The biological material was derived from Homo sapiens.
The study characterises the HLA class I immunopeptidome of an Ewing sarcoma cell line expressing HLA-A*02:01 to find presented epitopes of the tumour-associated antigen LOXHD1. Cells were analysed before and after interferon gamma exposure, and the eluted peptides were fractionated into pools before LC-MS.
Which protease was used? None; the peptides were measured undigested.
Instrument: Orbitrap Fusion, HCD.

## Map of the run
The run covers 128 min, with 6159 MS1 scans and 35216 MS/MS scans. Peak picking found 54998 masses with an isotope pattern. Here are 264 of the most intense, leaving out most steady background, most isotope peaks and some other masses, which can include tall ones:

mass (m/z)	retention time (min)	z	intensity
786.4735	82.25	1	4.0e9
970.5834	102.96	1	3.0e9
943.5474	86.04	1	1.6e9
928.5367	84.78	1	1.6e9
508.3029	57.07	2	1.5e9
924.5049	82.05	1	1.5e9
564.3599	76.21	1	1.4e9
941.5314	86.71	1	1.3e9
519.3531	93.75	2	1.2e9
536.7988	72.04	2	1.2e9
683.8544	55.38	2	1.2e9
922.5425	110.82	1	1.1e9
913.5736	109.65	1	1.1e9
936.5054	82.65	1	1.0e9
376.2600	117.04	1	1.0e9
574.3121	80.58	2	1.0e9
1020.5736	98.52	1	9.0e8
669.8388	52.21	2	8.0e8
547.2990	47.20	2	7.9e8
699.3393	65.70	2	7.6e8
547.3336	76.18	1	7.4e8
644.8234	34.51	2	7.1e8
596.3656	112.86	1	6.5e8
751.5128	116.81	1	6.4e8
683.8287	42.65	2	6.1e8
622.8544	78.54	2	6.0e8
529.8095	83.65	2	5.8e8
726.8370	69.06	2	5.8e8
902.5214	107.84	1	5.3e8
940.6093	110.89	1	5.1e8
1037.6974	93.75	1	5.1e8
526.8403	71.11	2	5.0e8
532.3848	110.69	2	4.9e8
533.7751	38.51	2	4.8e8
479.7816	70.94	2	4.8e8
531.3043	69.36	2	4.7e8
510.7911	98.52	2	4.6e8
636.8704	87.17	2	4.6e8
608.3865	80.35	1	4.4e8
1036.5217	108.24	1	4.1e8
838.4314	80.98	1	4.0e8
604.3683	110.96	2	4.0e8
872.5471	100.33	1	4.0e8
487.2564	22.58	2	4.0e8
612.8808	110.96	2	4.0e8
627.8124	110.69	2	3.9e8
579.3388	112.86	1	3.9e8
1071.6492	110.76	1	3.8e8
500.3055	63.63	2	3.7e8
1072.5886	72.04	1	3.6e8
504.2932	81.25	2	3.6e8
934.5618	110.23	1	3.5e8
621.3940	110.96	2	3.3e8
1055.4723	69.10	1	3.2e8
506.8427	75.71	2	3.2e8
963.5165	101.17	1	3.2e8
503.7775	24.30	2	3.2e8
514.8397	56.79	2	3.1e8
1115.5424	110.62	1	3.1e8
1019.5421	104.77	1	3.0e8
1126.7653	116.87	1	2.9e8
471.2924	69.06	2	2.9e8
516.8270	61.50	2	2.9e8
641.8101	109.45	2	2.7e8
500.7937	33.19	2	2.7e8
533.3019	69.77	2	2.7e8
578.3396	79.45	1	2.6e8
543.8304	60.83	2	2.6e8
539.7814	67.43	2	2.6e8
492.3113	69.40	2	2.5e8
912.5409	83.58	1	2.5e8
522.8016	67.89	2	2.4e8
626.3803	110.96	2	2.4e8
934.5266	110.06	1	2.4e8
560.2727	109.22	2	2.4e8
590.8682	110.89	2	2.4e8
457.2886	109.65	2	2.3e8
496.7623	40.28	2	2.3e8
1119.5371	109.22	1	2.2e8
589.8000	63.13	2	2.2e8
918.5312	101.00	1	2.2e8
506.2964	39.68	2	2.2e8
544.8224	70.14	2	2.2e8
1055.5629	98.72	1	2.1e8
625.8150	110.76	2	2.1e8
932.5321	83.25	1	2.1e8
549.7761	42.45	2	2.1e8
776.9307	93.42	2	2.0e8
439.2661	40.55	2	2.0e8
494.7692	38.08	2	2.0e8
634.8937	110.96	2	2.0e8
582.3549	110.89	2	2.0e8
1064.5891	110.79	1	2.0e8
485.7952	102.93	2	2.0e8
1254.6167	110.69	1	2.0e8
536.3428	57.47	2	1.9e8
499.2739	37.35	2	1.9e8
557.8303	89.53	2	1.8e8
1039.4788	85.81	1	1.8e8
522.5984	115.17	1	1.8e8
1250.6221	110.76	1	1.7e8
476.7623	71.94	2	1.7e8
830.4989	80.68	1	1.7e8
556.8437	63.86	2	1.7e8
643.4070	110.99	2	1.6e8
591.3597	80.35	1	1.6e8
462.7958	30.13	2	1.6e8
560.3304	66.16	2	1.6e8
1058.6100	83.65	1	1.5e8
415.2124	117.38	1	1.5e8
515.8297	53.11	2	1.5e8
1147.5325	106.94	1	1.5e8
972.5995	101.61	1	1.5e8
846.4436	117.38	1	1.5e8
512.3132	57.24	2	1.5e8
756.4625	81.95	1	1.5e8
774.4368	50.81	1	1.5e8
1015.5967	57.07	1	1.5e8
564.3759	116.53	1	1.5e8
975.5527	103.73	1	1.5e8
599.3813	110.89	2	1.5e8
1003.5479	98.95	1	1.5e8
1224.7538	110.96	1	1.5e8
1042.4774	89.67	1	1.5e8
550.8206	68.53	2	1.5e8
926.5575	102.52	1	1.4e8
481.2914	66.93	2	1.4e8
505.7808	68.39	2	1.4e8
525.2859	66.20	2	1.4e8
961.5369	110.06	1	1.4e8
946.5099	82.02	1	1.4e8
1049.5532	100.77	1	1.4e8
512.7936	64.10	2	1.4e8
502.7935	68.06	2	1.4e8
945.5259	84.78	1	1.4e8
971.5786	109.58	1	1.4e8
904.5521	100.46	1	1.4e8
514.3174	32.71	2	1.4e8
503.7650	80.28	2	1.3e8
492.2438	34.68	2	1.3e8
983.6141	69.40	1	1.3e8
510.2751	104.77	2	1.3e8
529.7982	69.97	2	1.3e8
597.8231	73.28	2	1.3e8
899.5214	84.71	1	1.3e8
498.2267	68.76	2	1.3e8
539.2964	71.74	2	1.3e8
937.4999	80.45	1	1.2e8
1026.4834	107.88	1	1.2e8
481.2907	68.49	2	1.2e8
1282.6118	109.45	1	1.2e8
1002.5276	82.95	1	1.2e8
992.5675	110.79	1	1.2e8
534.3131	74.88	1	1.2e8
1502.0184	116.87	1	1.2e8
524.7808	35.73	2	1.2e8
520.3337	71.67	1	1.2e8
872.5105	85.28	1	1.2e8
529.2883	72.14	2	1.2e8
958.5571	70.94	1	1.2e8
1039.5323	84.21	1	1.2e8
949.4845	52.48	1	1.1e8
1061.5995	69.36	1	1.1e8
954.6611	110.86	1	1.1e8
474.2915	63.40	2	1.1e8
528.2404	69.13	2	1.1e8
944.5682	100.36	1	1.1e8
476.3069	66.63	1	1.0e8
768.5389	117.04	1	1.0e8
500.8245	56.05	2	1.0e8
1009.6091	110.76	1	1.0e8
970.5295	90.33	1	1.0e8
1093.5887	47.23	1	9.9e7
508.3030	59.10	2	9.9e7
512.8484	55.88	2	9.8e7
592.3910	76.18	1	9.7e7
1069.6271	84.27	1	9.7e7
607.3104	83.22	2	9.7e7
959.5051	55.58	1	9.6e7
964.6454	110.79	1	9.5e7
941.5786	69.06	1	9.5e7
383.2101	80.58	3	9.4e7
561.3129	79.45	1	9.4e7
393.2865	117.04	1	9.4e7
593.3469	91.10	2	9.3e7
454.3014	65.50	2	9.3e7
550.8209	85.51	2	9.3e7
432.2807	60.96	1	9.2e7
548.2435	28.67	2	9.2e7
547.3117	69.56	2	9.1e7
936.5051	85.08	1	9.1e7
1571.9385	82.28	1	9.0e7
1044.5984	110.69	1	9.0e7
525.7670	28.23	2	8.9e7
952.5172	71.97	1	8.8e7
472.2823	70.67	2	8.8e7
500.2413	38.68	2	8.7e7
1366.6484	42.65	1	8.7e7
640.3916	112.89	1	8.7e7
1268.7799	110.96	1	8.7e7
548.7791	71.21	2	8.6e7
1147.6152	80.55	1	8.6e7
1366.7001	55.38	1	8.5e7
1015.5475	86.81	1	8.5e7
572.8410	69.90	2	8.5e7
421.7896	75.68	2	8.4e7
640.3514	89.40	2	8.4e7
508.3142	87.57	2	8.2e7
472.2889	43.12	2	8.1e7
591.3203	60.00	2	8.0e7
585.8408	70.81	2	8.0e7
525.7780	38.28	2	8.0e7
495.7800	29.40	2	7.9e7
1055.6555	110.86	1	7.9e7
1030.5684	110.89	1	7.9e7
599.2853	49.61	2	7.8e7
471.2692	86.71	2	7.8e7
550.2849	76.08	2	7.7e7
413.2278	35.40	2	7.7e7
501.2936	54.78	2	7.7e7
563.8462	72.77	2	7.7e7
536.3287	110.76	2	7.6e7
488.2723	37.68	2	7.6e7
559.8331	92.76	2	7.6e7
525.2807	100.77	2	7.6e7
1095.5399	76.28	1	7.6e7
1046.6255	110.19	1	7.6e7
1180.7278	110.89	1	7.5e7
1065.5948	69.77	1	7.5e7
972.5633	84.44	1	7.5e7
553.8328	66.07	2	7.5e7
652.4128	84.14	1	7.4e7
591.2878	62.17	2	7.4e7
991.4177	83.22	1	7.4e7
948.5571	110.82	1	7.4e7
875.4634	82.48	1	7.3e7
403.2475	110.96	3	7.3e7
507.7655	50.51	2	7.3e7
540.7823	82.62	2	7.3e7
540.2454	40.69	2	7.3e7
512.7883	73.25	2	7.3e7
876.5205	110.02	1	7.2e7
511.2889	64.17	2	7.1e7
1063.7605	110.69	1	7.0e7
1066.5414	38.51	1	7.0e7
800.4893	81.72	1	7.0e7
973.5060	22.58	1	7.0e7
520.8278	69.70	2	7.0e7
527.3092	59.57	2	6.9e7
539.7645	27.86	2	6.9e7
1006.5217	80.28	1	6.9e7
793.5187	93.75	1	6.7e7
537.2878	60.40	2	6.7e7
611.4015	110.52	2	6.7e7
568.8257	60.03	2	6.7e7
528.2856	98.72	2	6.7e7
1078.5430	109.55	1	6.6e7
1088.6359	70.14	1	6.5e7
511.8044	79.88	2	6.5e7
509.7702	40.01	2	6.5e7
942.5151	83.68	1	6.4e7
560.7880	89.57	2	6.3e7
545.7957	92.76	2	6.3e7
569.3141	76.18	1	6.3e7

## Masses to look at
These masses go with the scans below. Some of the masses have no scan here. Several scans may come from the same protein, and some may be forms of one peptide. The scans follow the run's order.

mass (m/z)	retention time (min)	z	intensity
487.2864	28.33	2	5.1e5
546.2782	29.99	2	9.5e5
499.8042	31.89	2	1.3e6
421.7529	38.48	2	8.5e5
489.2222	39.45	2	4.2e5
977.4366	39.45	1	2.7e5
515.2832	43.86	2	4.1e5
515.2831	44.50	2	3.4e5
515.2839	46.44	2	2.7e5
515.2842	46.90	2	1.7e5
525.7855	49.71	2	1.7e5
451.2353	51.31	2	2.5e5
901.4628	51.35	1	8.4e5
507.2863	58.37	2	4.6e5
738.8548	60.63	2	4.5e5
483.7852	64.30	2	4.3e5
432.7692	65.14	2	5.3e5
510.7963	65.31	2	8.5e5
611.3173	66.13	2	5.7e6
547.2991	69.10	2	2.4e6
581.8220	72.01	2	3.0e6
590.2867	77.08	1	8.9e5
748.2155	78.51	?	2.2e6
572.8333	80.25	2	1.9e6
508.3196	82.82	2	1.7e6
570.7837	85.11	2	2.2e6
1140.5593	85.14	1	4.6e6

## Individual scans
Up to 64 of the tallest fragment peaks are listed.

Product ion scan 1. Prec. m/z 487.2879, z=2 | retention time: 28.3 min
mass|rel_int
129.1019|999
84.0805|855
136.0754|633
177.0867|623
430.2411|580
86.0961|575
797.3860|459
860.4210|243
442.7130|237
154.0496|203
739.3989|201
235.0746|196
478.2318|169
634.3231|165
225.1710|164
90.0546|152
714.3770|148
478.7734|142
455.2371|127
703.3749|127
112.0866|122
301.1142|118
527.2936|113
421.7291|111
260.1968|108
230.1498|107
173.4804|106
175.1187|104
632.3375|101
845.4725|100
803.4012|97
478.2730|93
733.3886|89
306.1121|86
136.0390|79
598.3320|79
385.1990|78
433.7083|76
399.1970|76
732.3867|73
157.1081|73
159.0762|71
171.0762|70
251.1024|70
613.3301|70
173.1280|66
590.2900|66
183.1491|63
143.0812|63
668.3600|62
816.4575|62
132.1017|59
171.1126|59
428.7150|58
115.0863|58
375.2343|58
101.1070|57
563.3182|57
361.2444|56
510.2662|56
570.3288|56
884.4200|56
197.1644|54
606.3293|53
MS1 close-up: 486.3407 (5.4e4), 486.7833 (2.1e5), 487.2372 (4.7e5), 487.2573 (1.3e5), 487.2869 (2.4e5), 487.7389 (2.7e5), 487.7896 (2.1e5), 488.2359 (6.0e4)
Call: KLNDAATKL
Estimated probability: 90%
Other contenders: n/a
Source protein: Centrosomal protein of 97 kDa (CEP97, Q8IW35)
Identified fragments: imm(K-NH3) 84.0805, imm(L/I) 86.0961, a1 101.1070, y1 132.1017, y2 260.1968, y3 361.2444, parent-NH3²⁺ 478.7734, b6 613.3301, b7 714.3770, y7 732.3867, y8 845.4725
Probably co-isolated: SM[Oxidation]AKSLYSA, charge 2, m/z 487.24; its peaks: y1 90.0546, y2 177.0867, b2 235.0746, b3 306.1121, b6 634.3231, y6 668.3600, y7 739.3989, b7 797.3860, b8 884.4200

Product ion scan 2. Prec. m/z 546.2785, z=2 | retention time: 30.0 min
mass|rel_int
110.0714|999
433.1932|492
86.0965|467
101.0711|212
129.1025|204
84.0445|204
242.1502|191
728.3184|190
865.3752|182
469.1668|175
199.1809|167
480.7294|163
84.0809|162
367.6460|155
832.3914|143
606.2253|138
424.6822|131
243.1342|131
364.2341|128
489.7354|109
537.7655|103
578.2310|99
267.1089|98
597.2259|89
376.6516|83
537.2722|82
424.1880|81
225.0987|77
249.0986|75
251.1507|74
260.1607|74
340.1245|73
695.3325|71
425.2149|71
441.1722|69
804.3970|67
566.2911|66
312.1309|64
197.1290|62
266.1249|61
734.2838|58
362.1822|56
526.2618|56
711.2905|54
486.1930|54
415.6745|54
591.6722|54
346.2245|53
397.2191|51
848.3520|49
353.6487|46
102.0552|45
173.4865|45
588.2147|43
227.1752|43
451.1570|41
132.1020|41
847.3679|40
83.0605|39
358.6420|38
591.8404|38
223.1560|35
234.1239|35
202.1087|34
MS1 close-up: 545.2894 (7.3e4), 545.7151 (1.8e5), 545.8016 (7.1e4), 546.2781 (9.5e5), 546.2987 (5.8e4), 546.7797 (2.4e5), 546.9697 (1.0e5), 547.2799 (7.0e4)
Call: LLHSDEHQL
Estimated probability: 99%
Other contenders: n/a
Source protein: Calcium-activated potassium channel subunit beta-4 (KCNMB4, Q86W47)
Identified fragments: imm(E-H2O) 84.0445, imm(L/I) 86.0965, imm(Q) 101.0711, imm(E) 102.0552, imm(H) 110.0714, y1 132.1020, a2 199.1809, internal LH-CO 223.1560, internal HS 225.0987, b2 227.1752, y2-H2O 242.1502, y2-NH3 243.1342, internal EH-H2O 249.0986, internal LH 251.1507, y2 260.1607, internal HQ 266.1249, internal EH 267.1089, internal HSD 340.1245, b3-H2O 346.2245, b3 364.2341, y3 397.2191, y7-H2O²⁺ 424.1880, y7-NH3²⁺ 424.6822, y7²⁺ 433.1932, internal HSDE 469.1668, b8²⁺ 480.7294, y8²⁺ 489.7354, y4 526.2618, parent-H2O²⁺ 537.2722, parent-NH3²⁺ 537.7655, b5 566.2911, b6 695.3325, y6-NH3 711.2905, y6 728.3184, a7 804.3970, b7 832.3914, y7-H2O 847.3679, y7-NH3 848.3520, y7 865.3752

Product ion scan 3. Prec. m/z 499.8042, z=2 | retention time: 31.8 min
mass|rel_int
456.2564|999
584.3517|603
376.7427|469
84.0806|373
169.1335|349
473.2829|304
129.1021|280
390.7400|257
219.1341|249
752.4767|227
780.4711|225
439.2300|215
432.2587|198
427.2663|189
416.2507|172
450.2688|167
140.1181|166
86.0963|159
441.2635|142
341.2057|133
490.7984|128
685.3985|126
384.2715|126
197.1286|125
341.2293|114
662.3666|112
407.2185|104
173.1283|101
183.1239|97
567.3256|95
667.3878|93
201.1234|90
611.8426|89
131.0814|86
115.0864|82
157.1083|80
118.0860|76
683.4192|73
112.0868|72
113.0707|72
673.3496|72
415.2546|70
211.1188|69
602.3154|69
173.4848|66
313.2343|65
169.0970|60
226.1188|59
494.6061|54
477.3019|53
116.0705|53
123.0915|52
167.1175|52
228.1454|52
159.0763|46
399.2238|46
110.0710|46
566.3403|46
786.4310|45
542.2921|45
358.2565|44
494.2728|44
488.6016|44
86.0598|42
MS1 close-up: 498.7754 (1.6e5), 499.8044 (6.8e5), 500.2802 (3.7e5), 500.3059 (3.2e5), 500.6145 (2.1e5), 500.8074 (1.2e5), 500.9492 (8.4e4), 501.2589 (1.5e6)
Call: RALDKPVTV
Estimated probability: 99%
Other contenders: n/a
Source protein: Cadherin EGF LAG seven-pass G-type receptor 2 (CELSR2, Q9HCU4)
Identified fragments: imm(K-NH3) 84.0806, imm(L/I) 86.0963, imm(R-NH3) 112.0868, y1 118.0860, internal PV-CO 169.1335, internal PV 197.1286, y2-H2O 201.1234, b2-NH3 211.1188, y2 219.1341, b2 228.1454, a3 313.2343, b6²⁺ 341.2057, b3 341.2293, b7²⁺ 390.7400, y4 415.2546, b8-H2O²⁺ 432.2587, b4-NH3 439.2300, b8²⁺ 441.2635, b4 456.2564, parent-H2O²⁺ 490.7984, b5-H2O 566.3403, b5-NH3 567.3256, b5 584.3517, a7 752.4767, b7 780.4711

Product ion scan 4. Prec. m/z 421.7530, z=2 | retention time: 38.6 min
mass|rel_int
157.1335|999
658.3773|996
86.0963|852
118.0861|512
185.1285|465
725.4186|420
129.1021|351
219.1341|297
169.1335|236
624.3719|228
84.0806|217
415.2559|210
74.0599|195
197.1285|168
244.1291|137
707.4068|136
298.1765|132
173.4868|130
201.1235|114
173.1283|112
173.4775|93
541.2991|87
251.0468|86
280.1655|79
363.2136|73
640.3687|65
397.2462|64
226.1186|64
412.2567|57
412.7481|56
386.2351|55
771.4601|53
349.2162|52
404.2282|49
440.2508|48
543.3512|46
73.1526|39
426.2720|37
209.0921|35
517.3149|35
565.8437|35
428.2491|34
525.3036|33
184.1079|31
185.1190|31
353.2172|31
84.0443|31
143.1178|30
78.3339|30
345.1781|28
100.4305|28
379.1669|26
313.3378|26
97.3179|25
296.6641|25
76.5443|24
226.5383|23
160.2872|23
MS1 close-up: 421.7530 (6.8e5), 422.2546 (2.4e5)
Compared with scan 3, the neutral mass is about 156.10 Da lighter. Shared peaks include that scan's y1, y2 and y4. Moved by the same mass, divided by the ion's charge: that scan's b3 to 185.1285 (b2 here), b5 to 428.2491 (b4 here), b7 to 624.3719 (b6 here), b8²⁺ to 363.2136 (b7²⁺ here).
Call: ALDKPVTV
Estimated probability: 99%
Other contenders: n/a
Source protein: Cadherin EGF LAG seven-pass G-type receptor 2 (CELSR2, Q9HCU4)
Identified fragments: imm(T) 74.0599, imm(K-NH3) 84.0806, imm(L/I) 86.0963, y1 118.0861, a2 157.1335, internal PV-CO 169.1335, b2 185.1285, internal PV 197.1285, y2-H2O 201.1235, y2 219.1341, internal DK 244.1291, internal PVT-H2O 280.1655, internal PVT 298.1765, b7²⁺ 363.2136, y7²⁺ 386.2351, y4-H2O 397.2462, parent-H2O²⁺ 412.7481, y4 415.2559, internal KPVT 426.2720, b4 428.2491, internal DKPV 440.2508, b5 525.3036, y5 543.3512, b6 624.3719, y6-H2O 640.3687, y6 658.3773, b7-H2O 707.4068, b7 725.4186, y7 771.4601

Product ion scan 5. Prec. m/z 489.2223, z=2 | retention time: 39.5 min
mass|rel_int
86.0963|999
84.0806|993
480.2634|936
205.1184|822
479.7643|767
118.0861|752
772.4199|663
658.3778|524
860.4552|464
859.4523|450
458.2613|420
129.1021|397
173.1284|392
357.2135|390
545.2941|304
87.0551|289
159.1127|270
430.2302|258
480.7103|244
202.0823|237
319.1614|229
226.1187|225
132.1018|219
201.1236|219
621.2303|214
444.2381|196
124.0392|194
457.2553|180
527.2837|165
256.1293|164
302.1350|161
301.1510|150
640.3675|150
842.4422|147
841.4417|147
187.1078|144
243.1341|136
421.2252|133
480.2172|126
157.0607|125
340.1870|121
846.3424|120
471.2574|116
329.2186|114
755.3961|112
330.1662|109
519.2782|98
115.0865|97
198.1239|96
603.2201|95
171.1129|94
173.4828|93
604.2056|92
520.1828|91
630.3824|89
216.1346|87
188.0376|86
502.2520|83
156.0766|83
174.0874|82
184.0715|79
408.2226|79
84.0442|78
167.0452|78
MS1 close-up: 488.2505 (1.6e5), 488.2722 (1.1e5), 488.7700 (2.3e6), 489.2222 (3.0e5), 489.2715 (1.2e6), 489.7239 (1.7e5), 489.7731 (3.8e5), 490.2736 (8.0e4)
Call: GM[Oxidation]SNNTPQL
Estimated probability: 90%
Other contenders: n/a
Source protein: CCR4-NOT transcription complex subunit 2 (CNOT2, Q9NZN8)
Identified fragments: imm(Q-NH3) 84.0442, imm(L/I) 86.0963, imm(N) 87.0551, y1 132.1018, y2-NH3 243.1341, y3-NH3 340.1870, y3 357.2135, y4 458.2613, parent-H2O²⁺ 480.2172, parent-NH3²⁺ 480.7103, b5 520.1828, b6-H2O 603.2201, b6-NH3 604.2056, b6 621.2303, b8 846.3424

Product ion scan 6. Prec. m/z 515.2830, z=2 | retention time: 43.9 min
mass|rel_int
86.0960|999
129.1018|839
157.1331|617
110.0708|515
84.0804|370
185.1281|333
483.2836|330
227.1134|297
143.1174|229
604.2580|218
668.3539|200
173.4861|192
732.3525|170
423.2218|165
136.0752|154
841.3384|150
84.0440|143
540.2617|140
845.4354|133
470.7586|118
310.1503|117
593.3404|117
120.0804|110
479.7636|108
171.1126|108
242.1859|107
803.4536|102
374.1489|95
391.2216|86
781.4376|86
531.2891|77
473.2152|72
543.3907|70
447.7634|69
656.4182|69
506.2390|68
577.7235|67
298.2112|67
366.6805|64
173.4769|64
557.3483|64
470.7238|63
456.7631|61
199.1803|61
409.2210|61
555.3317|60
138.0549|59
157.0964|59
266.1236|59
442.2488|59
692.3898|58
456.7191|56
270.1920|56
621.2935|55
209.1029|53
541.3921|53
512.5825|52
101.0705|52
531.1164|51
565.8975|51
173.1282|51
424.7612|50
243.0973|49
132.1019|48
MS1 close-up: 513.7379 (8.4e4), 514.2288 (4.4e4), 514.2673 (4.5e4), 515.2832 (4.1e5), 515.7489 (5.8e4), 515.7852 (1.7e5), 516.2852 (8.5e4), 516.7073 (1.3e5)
Call: ALLKMVM[Oxidation]HA
Estimated probability: 99%
Other contenders: n/a
Source protein: COP9 signalosome complex subunit 5 (COPS5, Q92905)
Identified fragments: imm(K-NH3) 84.0804, imm(L/I) 86.0960, imm(H) 110.0708, a2 157.1331, b2 185.1281, y2-H2O 209.1029, y2 227.1134, internal LK 242.1859, b3 298.2112, y3-CH4SO 310.1503, y6²⁺ 366.6805, y3 374.1489, y7-CH4SO²⁺ 391.2216, y4-CH4SO 409.2210, y7²⁺ 423.2218, y8-CH4SO²⁺ 447.7634, b8²⁺ 470.7586, y4 473.2152, y8²⁺ 479.7636, parent-CH4SO²⁺ 483.2836, y5-CH4SO 540.2617, b5 557.3483, y5 604.2580, b6 656.4182, y6-CH4SO 668.3539, y6 732.3525, y7-CH4SO 781.4376, b7 803.4536, y7 845.4354

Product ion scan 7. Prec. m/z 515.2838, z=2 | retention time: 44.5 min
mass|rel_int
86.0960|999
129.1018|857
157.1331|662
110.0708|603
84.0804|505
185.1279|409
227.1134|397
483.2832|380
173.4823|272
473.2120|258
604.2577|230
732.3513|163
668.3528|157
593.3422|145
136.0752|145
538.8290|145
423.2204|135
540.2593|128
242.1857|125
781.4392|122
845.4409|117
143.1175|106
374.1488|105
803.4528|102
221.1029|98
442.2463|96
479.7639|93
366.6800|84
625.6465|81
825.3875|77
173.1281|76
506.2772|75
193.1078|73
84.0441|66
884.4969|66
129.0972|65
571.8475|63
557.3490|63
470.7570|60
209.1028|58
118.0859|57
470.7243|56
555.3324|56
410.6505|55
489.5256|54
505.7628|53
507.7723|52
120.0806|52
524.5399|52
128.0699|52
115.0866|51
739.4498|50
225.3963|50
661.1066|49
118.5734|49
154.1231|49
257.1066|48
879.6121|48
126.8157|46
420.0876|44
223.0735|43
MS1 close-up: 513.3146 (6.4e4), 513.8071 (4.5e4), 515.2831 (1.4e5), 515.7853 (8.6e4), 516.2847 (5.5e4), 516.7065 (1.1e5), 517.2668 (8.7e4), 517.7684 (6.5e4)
Same precursor as scan 6. Shared peaks include that scan's y3, y4, y5, y6, y6²⁺, y7, y7²⁺ and y8²⁺.
Call: ALLKMVM[Oxidation]HA
Estimated probability: 98%
Other contenders: n/a
Source protein: COP9 signalosome complex subunit 5 (COPS5, Q92905)
Identified fragments: imm(K-NH3) 84.0804, imm(L/I) 86.0960, imm(H) 110.0708, a2 157.1331, b2 185.1279, y2-H2O 209.1028, y2 227.1134, internal LK 242.1857, y6²⁺ 366.6800, y3 374.1488, y7²⁺ 423.2204, b8²⁺ 470.7570, y4 473.2120, y8²⁺ 479.7639, parent-CH4SO²⁺ 483.2832, parent-H2O²⁺ 506.2772, y5-CH4SO 540.2593, b5 557.3490, y5 604.2577, y6-CH4SO 668.3528, y6 732.3513, b7-CH4SO 739.4498, y7-CH4SO 781.4392, b7 803.4528, y7 845.4409

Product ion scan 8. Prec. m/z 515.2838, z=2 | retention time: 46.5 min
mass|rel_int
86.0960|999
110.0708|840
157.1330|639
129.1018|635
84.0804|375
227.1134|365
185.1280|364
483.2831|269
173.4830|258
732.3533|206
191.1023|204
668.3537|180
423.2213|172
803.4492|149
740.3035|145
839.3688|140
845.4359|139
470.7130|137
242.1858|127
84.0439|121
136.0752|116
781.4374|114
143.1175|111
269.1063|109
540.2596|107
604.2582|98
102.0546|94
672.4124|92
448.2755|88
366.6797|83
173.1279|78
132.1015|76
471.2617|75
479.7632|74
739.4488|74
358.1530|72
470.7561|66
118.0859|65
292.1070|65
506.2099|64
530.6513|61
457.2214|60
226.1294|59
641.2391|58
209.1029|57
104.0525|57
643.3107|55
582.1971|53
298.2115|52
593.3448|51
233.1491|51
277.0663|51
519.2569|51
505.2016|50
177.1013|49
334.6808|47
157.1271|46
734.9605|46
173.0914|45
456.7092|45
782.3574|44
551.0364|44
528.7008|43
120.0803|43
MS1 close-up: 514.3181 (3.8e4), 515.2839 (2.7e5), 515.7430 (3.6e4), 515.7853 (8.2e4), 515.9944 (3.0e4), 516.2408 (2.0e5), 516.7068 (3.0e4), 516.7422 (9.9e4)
The same precursor as scan 7, but 2 min later. A modification may sit on another residue here, which would move the fragments between the two sites. The peaks in common include scan 7's b8²⁺, y2, y5, y6, y6²⁺, y7, y7²⁺ and y8²⁺.
Call: ALLKM[Oxidation]VMHA
Estimated probability: 99%
Other contenders: n/a
Source protein: COP9 signalosome complex subunit 5 (COPS5, Q92905)
Identified fragments: imm(K-NH3) 84.0804, imm(L/I) 86.0960, imm(M) 104.0525, imm(H) 110.0708, a2 157.1330, b2 185.1280, y2-H2O 209.1029, y2 227.1134, internal LK 242.1858, internal MH 269.1063, b3 298.2115, y6-CH4SO²⁺ 334.6808, y3 358.1530, y6²⁺ 366.6797, y7²⁺ 423.2213, y4 457.2214, b8²⁺ 470.7561, b8²⁺ 13C 471.2617, y8²⁺ 479.7632, parent-CH4SO²⁺ 483.2831, y5-CH4SO 540.2596, y5 604.2582, y6-CH4SO 668.3537, b6 672.4124, y6 732.3533, b7-CH4SO 739.4488, y7-CH4SO 781.4374, b7 803.4492, y7 845.4359

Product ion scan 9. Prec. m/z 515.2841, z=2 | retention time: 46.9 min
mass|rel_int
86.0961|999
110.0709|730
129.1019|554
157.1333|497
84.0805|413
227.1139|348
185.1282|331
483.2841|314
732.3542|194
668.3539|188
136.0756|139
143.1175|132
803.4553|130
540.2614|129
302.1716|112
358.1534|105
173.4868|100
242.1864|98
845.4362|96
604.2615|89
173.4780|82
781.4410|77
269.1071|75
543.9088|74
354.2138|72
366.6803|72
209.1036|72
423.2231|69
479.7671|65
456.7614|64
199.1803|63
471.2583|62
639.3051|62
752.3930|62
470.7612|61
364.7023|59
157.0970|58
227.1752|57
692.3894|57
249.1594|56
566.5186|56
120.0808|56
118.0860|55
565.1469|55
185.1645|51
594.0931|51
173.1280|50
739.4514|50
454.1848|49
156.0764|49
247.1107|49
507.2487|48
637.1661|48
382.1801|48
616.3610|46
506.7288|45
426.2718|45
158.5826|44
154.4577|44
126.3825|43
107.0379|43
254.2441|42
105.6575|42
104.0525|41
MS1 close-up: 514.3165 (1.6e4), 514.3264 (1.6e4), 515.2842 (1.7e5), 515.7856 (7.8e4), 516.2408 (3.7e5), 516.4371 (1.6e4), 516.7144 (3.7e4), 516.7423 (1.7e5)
The same precursor as scan 7, but 2 min later. A modification may sit on another residue here, which would move the fragments between the two sites. The peaks in common include that scan's b8²⁺, y2, y5, y6, y6²⁺, y7, y7²⁺ and y8²⁺.
Call: ALLKM[Oxidation]VMHA
Estimated probability: 95%
Other contenders: ALLKMVM[Oxidation]HA (prob. 5%)
The peaks do not settle the modification site.
Source protein: COP9 signalosome complex subunit 5 (COPS5, Q92905)
Identified fragments, assuming the first: imm(K-NH3) 84.0805, imm(L/I) 86.0961, imm(M) 104.0525, imm(H) 110.0709, a2 157.1333, b2 185.1282, internal LL-CO 199.1803, y2-H2O 209.1036, y2 227.1139, internal LL 227.1752, internal LK 242.1864, internal M[Oxidation]V 247.1107, internal MH 269.1071, y3 358.1534, y6²⁺ 366.6803, y7²⁺ 423.2231, b8²⁺ 470.7612, y8-NH3²⁺ 471.2583, y8²⁺ 479.7671, parent-CH4SO²⁺ 483.2841, y5-CH4SO 540.2614, y5 604.2615, y6-CH4SO 668.3539, y6 732.3542, b7-CH4SO 739.4514, y7-CH4SO 781.4410, b7 803.4553, y7 845.4362

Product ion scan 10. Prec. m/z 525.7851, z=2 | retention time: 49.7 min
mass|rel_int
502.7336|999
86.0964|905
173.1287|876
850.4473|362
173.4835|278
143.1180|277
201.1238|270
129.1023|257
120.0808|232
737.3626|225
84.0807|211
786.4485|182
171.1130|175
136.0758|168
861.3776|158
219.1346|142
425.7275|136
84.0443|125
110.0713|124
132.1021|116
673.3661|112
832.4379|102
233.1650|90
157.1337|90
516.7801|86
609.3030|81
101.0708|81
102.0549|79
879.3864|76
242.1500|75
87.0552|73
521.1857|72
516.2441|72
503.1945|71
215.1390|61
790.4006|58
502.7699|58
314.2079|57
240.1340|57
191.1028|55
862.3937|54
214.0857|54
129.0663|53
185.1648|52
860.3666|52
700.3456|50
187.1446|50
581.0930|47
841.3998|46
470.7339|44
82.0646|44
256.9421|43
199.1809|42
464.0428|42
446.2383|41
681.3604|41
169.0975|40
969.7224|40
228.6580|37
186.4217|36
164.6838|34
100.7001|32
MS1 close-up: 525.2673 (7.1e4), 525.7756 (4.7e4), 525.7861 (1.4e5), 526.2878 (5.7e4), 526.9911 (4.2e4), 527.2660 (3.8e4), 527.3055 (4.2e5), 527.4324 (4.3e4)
Call: SLLQRSM[Oxidation]SL
Estimated probability: 99%
Other contenders: n/a
Source protein: Phosphatidylinositol 4-kinase alpha (PI4KA, P42356) (or a close relative)
Identified fragments: imm(Q-NH3) 84.0443, imm(L/I) 86.0964, imm(Q) 101.0708, y1 132.1021, a2 173.1287, b2 201.1238, y2 219.1346, b3 314.2079, y7²⁺ 425.7275, parent-H2O²⁺ 516.7801, y5 609.3030, y6-CH4SO 673.3661, y6 737.3626, y7-CH4SO 786.4485, b7 832.4379, y7 850.4473

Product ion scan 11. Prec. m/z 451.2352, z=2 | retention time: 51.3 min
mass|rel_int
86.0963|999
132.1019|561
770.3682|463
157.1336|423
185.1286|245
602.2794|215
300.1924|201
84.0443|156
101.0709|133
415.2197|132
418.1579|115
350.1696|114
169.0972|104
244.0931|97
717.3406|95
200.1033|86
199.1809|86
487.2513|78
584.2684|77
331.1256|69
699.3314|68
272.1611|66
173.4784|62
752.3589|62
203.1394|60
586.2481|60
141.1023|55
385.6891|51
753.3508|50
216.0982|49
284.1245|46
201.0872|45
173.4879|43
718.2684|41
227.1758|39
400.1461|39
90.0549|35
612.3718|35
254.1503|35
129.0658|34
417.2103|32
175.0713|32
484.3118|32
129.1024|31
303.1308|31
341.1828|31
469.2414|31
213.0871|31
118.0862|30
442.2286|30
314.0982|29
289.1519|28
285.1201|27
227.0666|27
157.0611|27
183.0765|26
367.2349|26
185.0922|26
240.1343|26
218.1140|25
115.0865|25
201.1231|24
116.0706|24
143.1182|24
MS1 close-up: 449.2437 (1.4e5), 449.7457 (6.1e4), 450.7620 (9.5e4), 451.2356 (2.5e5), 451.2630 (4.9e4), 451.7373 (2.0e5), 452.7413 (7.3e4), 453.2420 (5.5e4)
Call: ALSSQDPAL
Estimated probability: 99%
Other contenders: n/a
Source protein: Zinc finger protein 74 (ZNF74, Q16587)
Identified fragments: imm(Q-NH3) 84.0443, imm(L/I) 86.0963, imm(Q) 101.0709, y1 132.1019, internal PA-CO 141.1023, internal SS-H2O 157.0611, a2 157.1336, internal PA 169.0972, internal SS 175.0713, internal DP-CO 185.0922, b2 185.1286, internal LS 201.1231, y2 203.1394, internal DP 213.0871, internal SQ 216.0982, internal QD 244.0931, b3-H2O 254.1503, b3 272.1611, internal DPA 284.1245, internal SSQ-H2O 285.1201, y3 300.1924, internal SSQ 303.1308, internal SQD 331.1256, b4-H2O 341.1828, y4 415.2197, internal SSQD 418.1579, parent-H2O²⁺ 442.2286, b5-H2O 469.2414, b5 487.2513, b6-H2O 584.2684, b6 602.2794, b7 699.3314, y7 717.3406, b8-H2O 752.3589, b8 770.3682
Probably co-isolated: LLSAVQAQA, charge 2, m/z 450.76; its peaks: y1 90.0549, y2 218.1140, b2 227.1758, y3 289.1519, y4 417.2103, b5 484.3118, b6 612.3718

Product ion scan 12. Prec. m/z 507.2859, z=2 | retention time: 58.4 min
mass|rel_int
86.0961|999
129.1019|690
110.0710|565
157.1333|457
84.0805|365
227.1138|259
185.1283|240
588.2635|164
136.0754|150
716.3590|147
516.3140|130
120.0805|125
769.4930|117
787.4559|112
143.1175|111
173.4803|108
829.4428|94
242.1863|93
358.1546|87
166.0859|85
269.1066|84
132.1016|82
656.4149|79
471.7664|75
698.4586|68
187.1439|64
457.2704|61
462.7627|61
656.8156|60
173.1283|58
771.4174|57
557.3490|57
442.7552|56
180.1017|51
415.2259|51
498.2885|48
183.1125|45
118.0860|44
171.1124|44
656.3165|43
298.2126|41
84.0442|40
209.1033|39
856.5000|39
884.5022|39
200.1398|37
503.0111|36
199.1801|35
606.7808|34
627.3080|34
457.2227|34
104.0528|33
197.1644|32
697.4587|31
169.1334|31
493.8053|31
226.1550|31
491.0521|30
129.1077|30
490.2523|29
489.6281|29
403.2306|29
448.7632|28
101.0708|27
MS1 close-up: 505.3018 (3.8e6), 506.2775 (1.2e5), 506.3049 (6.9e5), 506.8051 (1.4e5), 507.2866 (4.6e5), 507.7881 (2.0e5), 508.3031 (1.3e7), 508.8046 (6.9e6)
Relative to scan 6, this peptide measures about 15.99 Da lighter. Recurring here: scan 6's b2, b3, b5, b6 and y2. Moved by the same mass, divided by the ion's charge: that scan's b7 to 787.4559, b8²⁺ to 462.7627, y3 to 358.1546, y4 to 457.2227, y5 to 588.2635.
Call: ALLKMVMHA
Estimated probability: 99%
Other contenders: n/a
Source protein: COP9 signalosome complex subunit 5 (COPS5, Q92905)
Identified fragments: imm(K-NH3) 84.0805, imm(L/I) 86.0961, imm(M) 104.0528, imm(H) 110.0710, a2 157.1333, b2 185.1283, y2-H2O 209.1033, y2 227.1138, internal LK 242.1863, internal MH 269.1066, b3 298.2126, y3 358.1546, y7²⁺ 415.2259, y4 457.2227, b8²⁺ 462.7627, y8²⁺ 471.7664, internal KMVM 490.2523, b5 557.3490, y5 588.2635, b6 656.4149, y6 716.3590, b7 787.4559, y7 829.4428

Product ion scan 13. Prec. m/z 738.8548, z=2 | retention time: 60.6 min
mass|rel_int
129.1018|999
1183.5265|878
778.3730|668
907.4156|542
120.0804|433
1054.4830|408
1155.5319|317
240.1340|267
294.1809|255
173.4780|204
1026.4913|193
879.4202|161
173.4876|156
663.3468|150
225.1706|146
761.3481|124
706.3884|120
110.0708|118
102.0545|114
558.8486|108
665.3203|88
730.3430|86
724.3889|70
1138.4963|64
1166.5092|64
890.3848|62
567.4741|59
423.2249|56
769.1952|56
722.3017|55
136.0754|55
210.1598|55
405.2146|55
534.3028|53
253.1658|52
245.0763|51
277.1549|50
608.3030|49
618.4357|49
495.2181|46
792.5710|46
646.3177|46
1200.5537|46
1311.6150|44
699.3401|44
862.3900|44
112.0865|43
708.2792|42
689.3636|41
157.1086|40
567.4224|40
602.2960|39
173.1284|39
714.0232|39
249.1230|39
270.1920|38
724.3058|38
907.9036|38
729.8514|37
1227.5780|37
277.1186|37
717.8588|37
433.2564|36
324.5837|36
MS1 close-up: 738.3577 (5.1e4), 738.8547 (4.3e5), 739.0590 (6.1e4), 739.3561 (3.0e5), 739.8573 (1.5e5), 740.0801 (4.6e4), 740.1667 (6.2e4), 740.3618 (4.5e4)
Call: RLYTEDEFEKF
Estimated probability: 99%
Other contenders: n/a
Source protein: ATP-dependent RNA helicase DHX33 (DHX33, Q9H6R0)
Identified fragments: imm(E) 102.0545, imm(R-NH3) 112.0865, imm(F) 120.0804, imm(Y) 136.0754, internal ED 245.0763, internal EF-CO 249.1230, b2-NH3 253.1658, b2 270.1920, internal EF 277.1186, y2-NH3 277.1549, y2 294.1809, y3-H2O 405.2146, y3 423.2249, b3 433.2564, b4 534.3028, b5-NH3 646.3177, b5 663.3468, y5 699.3401, parent-H2O²⁺ 729.8514, parent-NH3²⁺ 730.3430, b6-NH3 761.3481, b6 778.3730, a7 879.4202, b7-NH3 890.3848, b7 907.4156, a8 1026.4913, b8 1054.4830, a9 1155.5319, b9-NH3 1166.5092, b9 1183.5265, b10 1311.6150

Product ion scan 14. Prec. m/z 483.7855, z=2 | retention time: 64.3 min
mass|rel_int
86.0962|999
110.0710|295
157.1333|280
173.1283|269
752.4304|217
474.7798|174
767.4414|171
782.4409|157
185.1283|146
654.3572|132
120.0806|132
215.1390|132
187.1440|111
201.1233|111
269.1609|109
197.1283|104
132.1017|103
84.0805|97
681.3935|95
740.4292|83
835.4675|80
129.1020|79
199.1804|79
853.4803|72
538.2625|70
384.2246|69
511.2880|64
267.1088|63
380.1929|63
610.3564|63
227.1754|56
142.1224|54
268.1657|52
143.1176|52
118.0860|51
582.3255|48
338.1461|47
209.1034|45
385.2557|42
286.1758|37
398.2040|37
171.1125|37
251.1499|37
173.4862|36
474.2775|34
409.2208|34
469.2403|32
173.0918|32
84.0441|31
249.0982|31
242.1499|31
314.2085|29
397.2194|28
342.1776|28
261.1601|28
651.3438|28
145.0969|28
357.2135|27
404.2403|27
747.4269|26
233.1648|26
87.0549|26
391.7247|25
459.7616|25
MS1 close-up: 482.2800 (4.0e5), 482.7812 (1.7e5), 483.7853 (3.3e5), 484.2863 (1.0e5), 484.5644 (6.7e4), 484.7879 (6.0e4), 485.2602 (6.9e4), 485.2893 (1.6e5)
Call: ITAAVIEHL
Estimated probability: 99%
Other contenders: n/a
Source protein: Glutamyl-tRNA(Gln) amidotransferase subunit C, mitochondrial (GATC, O43716)
Identified fragments: imm(E-H2O) 84.0441, imm(L/I) 86.0962, imm(H) 110.0710, y1 132.1017, internal AV-CO 143.1176, internal TA-CO 145.0969, internal AV 171.1125, internal TA 173.0918, a2 187.1440, b2-H2O 197.1283, b2 215.1390, internal AAV 242.1499, internal EH-H2O 249.0982, y2-H2O 251.1499, internal EH 267.1088, b3-H2O 268.1657, y2 269.1609, b3 286.1758, b4 357.2135, y3-H2O 380.1929, y3 398.2040, parent-H2O²⁺ 474.7798, y4 511.2880, y5 610.3564, y6 681.3935, y7 752.4304, b8 835.4675, y8 853.4803

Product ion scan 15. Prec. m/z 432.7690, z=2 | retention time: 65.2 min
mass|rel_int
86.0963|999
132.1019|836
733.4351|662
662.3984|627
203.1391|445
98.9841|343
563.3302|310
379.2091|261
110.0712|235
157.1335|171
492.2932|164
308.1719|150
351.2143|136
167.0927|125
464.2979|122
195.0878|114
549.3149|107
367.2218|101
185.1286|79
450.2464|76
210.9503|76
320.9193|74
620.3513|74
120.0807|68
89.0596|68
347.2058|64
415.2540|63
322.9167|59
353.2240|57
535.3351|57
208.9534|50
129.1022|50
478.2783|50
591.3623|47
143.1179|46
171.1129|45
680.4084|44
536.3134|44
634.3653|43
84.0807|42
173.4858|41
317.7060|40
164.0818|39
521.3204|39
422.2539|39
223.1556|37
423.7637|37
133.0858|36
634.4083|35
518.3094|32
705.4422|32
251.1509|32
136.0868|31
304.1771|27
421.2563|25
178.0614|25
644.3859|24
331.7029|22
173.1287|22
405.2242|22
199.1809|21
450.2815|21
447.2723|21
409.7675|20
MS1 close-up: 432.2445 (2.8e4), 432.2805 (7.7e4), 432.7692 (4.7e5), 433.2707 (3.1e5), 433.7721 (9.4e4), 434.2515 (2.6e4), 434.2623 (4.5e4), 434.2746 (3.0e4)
Call: ALGHIAVAL
Estimated probability: 80%
Other contenders: AVHAAVLAI (prob. 15%)
Another sequence also explains some of the peaks.
Source protein: Phosphatidylinositol 4-kinase alpha (PI4KA, P42356), if the peptide is right
Identified fragments, assuming the first: imm(L/I) 86.0963, imm(H) 110.0712, y1 132.1019, internal LG-CO 143.1179, a2 157.1335, internal GH-CO 167.0927, internal LG 171.1129, b2 185.1286, internal GH 195.0878, y2 203.1391, internal HI-CO 223.1556, internal HI 251.1509, internal LGH 308.1719, b7²⁺ 331.7029, a4 351.2143, b8²⁺ 367.2218, b4 379.2091, internal LGHI 421.2563, parent-H2O²⁺ 423.7637, a5 464.2979, b5 492.2932, a6 535.3351, b6 563.3302, a7 634.4083, b7-H2O 644.3859, b7 662.3984, y7 680.4084, a8 705.4422, b8 733.4351

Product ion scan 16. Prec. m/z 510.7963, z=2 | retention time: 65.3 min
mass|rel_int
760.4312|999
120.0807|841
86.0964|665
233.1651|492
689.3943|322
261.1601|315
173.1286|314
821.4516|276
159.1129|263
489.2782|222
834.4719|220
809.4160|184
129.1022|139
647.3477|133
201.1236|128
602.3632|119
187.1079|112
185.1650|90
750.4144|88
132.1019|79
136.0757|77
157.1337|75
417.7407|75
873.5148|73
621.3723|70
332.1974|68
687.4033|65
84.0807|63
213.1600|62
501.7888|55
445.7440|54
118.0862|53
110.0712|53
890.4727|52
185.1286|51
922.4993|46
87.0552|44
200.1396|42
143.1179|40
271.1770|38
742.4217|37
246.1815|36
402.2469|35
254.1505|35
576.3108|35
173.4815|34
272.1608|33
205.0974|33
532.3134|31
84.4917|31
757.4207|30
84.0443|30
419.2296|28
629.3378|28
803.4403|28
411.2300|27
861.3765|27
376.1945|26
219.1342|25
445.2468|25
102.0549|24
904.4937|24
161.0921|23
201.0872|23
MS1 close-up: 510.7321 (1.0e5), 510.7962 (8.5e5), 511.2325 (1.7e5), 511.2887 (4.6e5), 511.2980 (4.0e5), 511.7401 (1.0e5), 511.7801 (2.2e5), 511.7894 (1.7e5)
Call: FLASLSNRL
Estimated probability: 99%
Other contenders: n/a
Source protein: Phosphatidylinositol 4-kinase alpha (PI4KA, P42356)
Identified fragments: imm(L/I) 86.0964, imm(N) 87.0552, imm(F) 120.0807, y1 132.1019, internal LA-CO 157.1337, internal LA 185.1286, a2 233.1651, b2 261.1601, y2-NH3 271.1770, b3 332.1974, y3 402.2469, b4 419.2296, b8²⁺ 445.2468, y4 489.2782, parent-H2O²⁺ 501.7888, b5 532.3134, y5 602.3632, y6 689.3943, y7-H2O 742.4217, y7 760.4312, y8 873.5148
Probably co-isolated: SLAEGRLYL, charge 2, m/z 511.29; its peaks: b2 201.1236, b3 272.1608, y5 621.3723, y6 750.4144, y7 821.4516, b8 890.4727

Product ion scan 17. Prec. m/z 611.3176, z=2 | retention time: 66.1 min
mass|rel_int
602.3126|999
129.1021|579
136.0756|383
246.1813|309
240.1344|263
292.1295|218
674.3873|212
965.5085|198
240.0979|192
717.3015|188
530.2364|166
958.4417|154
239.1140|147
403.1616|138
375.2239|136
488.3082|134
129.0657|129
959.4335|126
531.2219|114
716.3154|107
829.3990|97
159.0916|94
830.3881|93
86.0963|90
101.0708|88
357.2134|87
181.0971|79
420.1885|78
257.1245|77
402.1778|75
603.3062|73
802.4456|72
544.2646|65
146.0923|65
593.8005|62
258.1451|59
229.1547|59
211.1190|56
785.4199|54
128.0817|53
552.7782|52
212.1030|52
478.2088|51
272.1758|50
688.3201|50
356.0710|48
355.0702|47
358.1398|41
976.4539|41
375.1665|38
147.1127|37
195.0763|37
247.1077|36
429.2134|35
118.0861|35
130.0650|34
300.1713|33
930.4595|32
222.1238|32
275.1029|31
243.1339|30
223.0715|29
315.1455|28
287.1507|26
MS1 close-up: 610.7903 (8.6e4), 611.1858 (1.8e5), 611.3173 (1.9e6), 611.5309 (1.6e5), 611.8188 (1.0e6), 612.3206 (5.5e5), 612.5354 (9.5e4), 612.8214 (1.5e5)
Call: QQYQWLEKV
Estimated probability: 99%
Other contenders: n/a
Source protein: Proteasome assembly chaperone 1 (PSMG1, O95456)
Identified fragments: imm(L/I) 86.0963, a1 101.0708, y1 118.0861, imm(Y) 136.0756, imm(W) 159.0916, y2-NH3 229.1547, b2-H2O 239.1140, b2-NH3 240.0979, internal EK-H2O 240.1344, internal LE 243.1339, y2 246.1813, b2 257.1245, internal EK 258.1451, internal WL-CO 272.1758, internal QW-CO 287.1507, internal QY 292.1295, internal WL 300.1713, internal QW 315.1455, y3-H2O 357.2134, y3 375.2239, b3-H2O 402.1778, b3-NH3 403.1616, b3 420.1885, internal WLE 429.2134, internal YQW 478.2088, y4 488.3082, b4-H2O 530.2364, b4-NH3 531.2219, b8-NH3²⁺ 544.2646, b8²⁺ 552.7782, parent-H2O²⁺ 602.3126, y5 674.3873, b5-H2O 716.3154, b5-NH3 717.3015, y6-NH3 785.4199, y6 802.4456, b6-H2O 829.3990, b6-NH3 830.3881, b7-H2O 958.4417, b7-NH3 959.4335, y7 965.5085, b7 976.4539

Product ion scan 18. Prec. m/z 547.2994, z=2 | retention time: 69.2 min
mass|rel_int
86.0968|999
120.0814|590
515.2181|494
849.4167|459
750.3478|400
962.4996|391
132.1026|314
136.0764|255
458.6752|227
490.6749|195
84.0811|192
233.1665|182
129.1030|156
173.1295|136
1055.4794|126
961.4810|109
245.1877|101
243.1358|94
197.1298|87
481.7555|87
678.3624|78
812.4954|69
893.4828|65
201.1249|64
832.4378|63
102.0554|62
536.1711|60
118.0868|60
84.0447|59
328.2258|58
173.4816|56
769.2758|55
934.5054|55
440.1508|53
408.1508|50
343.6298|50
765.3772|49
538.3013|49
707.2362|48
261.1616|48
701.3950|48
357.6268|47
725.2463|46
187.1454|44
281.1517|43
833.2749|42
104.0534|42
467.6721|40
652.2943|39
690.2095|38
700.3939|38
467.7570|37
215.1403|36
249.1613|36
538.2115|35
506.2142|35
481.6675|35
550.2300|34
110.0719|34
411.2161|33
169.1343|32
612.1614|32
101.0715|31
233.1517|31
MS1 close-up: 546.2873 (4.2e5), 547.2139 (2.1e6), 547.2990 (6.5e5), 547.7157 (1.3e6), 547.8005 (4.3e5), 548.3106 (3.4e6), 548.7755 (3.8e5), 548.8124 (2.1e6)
Call: SLYRDDVLI
Estimated probability: 95%
Other contenders: n/a
Source protein: Germ cell-less protein-like 1 (GMCL1, Q96IK5) (or a close relative)
Identified fragments: imm(L/I) 86.0968, y1 132.1026, imm(Y) 136.0764, a2 173.1295, b2 201.1249, y2 245.1877, b8²⁺ 481.7555, parent-H2O²⁺ 538.3013, internal YRDD 550.2300, b6 750.3478, b7 849.4167, y7 893.4828, a8 934.5054, b8 962.4996

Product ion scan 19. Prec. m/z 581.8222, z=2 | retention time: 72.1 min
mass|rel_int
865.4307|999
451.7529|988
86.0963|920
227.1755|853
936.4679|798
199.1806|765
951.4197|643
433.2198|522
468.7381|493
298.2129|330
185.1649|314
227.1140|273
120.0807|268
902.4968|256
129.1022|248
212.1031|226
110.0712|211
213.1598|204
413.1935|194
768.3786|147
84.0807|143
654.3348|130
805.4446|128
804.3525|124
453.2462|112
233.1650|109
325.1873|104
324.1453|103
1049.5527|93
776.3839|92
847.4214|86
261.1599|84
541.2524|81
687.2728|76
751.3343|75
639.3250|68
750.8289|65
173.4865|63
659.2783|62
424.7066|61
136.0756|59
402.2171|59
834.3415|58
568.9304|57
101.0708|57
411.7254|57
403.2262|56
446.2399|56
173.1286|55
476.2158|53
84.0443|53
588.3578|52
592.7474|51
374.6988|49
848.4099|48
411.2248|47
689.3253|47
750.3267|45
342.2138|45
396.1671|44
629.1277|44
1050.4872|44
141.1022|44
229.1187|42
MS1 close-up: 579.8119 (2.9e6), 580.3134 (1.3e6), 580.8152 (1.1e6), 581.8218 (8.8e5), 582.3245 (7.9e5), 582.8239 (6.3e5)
Call: ILAPNLQWHA
Estimated probability: 99%
Other contenders: n/a
Source protein: Dynein axonemal assembly factor 5 (DNAAF5, Q86Y56)
Identified fragments: imm(Q-NH3) 84.0443, imm(L/I) 86.0963, imm(Q) 101.0708, imm(H) 110.0712, a2 199.1806, internal PN 212.1031, y2 227.1140, b2 227.1755, b3 298.2129, internal WH 324.1453, internal PNL 325.1873, y3 413.1935, y7-NH3²⁺ 424.7066, y7²⁺ 433.2198, internal PNLQ 453.2462, y8²⁺ 468.7381, y4 541.2524, internal PNLQW 639.3250, y5 654.3348, y6 768.3786, internal PNLQWH 776.3839, y7-NH3 848.4099, y7 865.4307, y8 936.4679, y9 1049.5527
Probably co-isolated: IVFDETGHFV, charge 2, m/z 582.29; its peaks: b2 213.1598, y3 402.2171, y6 689.3253, y7 804.3525, y8 951.4197, y9 1050.4872

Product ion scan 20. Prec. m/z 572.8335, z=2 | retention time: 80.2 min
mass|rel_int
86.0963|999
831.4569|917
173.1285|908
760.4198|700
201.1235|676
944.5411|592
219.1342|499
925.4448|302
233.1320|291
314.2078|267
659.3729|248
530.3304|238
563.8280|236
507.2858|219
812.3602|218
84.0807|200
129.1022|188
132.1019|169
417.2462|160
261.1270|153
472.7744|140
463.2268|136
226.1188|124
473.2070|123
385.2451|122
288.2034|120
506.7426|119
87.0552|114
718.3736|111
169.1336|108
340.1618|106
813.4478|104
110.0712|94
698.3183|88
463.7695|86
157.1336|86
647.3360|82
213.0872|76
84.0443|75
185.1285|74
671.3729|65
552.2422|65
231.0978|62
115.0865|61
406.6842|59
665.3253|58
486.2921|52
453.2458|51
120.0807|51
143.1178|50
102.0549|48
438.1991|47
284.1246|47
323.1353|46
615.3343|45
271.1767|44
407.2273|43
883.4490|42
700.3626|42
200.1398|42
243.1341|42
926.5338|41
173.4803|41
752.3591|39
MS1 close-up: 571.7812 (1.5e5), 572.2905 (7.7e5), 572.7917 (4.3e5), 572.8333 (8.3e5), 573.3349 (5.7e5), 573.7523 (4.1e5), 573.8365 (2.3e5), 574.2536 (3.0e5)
Call: SLLATEIERL
Estimated probability: 99%
Other contenders: n/a
Source protein: Phosphatidylinositol 4-kinase alpha (PI4KA, P42356)
Identified fragments: imm(E-H2O) 84.0443, imm(L/I) 86.0963, imm(E) 102.0549, y1 132.1019, internal LA-CO 157.1336, a2 173.1285, internal LA 185.1285, b2 201.1235, internal TE-H2O 213.0872, internal TE 231.0978, internal EI 243.1341, y2-NH3 271.1767, y2 288.2034, b3 314.2078, b4 385.2451, y7-H2O²⁺ 407.2273, y3 417.2462, y8-H2O²⁺ 463.7695, y8²⁺ 472.7744, b5 486.2921, b9²⁺ 507.2858, y4 530.3304, parent-H2O²⁺ 563.8280, b6 615.3343, y5 659.3729, y6 760.4198, y7-H2O 813.4478, y7 831.4569, y8-H2O 926.5338, y8 944.5411

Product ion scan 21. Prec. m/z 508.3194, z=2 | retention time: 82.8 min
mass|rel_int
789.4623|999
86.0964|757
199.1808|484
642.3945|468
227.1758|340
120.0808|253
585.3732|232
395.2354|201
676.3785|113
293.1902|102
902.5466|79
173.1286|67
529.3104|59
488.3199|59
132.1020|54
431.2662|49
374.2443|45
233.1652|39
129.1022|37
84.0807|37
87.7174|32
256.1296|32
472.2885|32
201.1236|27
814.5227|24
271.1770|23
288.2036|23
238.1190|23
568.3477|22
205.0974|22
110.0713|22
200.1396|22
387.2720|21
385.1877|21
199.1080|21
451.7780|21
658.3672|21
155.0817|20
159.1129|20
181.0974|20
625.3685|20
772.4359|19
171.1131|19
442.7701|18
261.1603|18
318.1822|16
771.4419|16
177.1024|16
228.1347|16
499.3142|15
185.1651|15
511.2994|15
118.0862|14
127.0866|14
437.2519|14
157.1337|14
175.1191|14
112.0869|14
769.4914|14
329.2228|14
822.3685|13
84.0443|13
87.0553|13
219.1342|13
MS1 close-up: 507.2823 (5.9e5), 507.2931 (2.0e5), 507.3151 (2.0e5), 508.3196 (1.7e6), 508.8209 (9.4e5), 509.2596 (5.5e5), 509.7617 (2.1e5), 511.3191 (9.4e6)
Call: LLFGPTVRL
Estimated probability: 99%
Other contenders: n/a
Source protein: Small ribosomal subunit protein uS2m (MRPS2, Q9Y399)
Identified fragments: imm(L/I) 86.0964, imm(R-NH3) 112.0869, imm(F) 120.0808, internal GP-CO 127.0866, y1 132.1020, internal GP 155.0817, internal PT-CO 171.1131, internal TV-CO 173.1286, internal FG-CO 177.1024, internal PT-H2O 181.0974, internal PT 199.1080, a2 199.1808, internal TV 201.1236, internal FG 205.0974, b2 227.1758, internal LF-CO 233.1652, internal GPT-H2O 238.1190, internal GPT 256.1296, internal LF 261.1603, y2-NH3 271.1770, y2 288.2036, y5²⁺ 293.1902, internal LFG 318.1822, b3 374.2443, y3 387.2720, y7²⁺ 395.2354, b4 431.2662, b8²⁺ 442.7701, y8²⁺ 451.7780, y4 488.3199, parent-H2O²⁺ 499.3142, y5-NH3 568.3477, y5 585.3732, y6-NH3 625.3685, y6 642.3945, y7-NH3 772.4359, y7 789.4623, y8 902.5466

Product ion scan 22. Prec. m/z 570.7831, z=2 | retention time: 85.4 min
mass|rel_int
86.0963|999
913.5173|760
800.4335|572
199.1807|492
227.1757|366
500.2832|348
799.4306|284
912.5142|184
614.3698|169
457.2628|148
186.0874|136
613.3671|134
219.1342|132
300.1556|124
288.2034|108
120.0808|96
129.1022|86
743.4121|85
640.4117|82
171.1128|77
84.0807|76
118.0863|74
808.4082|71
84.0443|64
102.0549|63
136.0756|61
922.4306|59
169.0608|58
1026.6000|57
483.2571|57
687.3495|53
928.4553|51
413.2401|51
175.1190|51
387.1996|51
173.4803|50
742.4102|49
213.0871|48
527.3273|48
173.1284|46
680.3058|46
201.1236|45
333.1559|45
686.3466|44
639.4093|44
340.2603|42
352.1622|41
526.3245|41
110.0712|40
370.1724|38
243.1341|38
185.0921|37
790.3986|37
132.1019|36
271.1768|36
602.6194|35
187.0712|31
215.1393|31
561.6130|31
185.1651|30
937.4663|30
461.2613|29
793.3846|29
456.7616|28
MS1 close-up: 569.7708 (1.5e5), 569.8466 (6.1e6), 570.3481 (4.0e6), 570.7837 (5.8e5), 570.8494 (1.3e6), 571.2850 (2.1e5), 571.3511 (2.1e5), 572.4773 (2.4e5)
Call: GQFPSYLETV
Estimated probability: 99%
Other contenders: n/a
Source protein: Dynein axonemal assembly factor 5 (DNAAF5, Q86Y56)
Identified fragments: imm(E-H2O) 84.0443, imm(L/I) 86.0963, imm(E) 102.0549, y1 118.0863, imm(F) 120.0808, imm(Y) 136.0756, b2-NH3 169.0608, b2 186.0874, y2-H2O 201.1236, y2 219.1342, b3 333.1559, y4 461.2613, b6 680.3058, y7-H2O 790.3986, b7 793.3846, y7 808.4082, b8 922.4306, y8-H2O 937.4663
Probably co-isolated: LLLGEIPDRL, charge 2, m/z 569.85; its peaks: y1 132.1019, b2 227.1757, y2 288.2034, b3 340.2603, y4 500.2832, b5 526.3245, y5 613.3671, b6 639.4093, y6 742.4102, y7 799.4306, y8 912.5142

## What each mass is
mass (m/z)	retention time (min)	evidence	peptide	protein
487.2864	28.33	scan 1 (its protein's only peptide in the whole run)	KLNDAATKL	CEP97 (rests on one peptide)
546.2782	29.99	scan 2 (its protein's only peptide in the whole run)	LLHSDEHQL	KCNMB4 (rests on one peptide)
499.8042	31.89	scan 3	RALDKPVTV	CELSR2
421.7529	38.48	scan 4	ALDKPVTV	CELSR2
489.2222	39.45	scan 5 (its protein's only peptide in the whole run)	GM[Oxidation]SNNTPQL	CNOT2 (rests on one peptide)
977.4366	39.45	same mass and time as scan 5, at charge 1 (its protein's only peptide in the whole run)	GM[Oxidation]SNNTPQL	CNOT2 (rests on one peptide)
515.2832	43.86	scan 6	ALLKMVM[Oxidation]HA	COPS5
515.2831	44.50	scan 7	ALLKMVM[Oxidation]HA	COPS5
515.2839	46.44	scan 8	ALLKM[Oxidation]VMHA	COPS5
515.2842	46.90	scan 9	ALLKM[Oxidation]VMHA (site uncertain)	COPS5
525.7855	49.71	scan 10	SLLQRSM[Oxidation]SL	PI4KA (or a close relative)
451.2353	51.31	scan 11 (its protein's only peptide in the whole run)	ALSSQDPAL	ZNF74 (rests on one peptide)
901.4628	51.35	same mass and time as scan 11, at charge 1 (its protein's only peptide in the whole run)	ALSSQDPAL	ZNF74 (rests on one peptide)
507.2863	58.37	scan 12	ALLKMVMHA	COPS5
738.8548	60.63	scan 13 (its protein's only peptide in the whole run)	RLYTEDEFEKF	DHX33 (rests on one peptide)
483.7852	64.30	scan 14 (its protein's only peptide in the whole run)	ITAAVIEHL	GATC (rests on one peptide)
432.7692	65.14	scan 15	ALGHIAVAL (uncertain)	PI4KA, if the peptide is right
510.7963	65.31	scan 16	FLASLSNRL	PI4KA
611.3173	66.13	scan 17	QQYQWLEKV	PSMG1
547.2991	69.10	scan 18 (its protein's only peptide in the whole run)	SLYRDDVLI	GMCL1 (or a close relative) (rests on one peptide)
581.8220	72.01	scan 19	ILAPNLQWHA	DNAAF5
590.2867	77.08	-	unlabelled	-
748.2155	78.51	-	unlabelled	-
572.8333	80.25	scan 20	SLLATEIERL	PI4KA
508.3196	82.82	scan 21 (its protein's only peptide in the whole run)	LLFGPTVRL	MRPS2 (rests on one peptide)
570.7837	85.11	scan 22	GQFPSYLETV	DNAAF5
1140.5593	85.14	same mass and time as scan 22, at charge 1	GQFPSYLETV	DNAAF5

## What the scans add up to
- Scans 3 and 4: 2 peptides of Cadherin EGF LAG seven-pass G-type receptor 2 (CELSR2, Q9HCU4). These scans cover residues 2296-2304 of its 2923 residues.
- Scans 10, 16 and 20: 3 peptides of Phosphatidylinositol 4-kinase alpha (PI4KA, P42356). These scans cover residues 591-599, 1322-1330 and 1494-1503 of its 2102 residues. 1 of the peptides could also come from a close relative. Scan 15 may belong here too.
- Scans 19 and 22: 2 peptides of Dynein axonemal assembly factor 5 (DNAAF5, Q86Y56). These scans cover residues 644-653 and 657-666 of its 855 residues.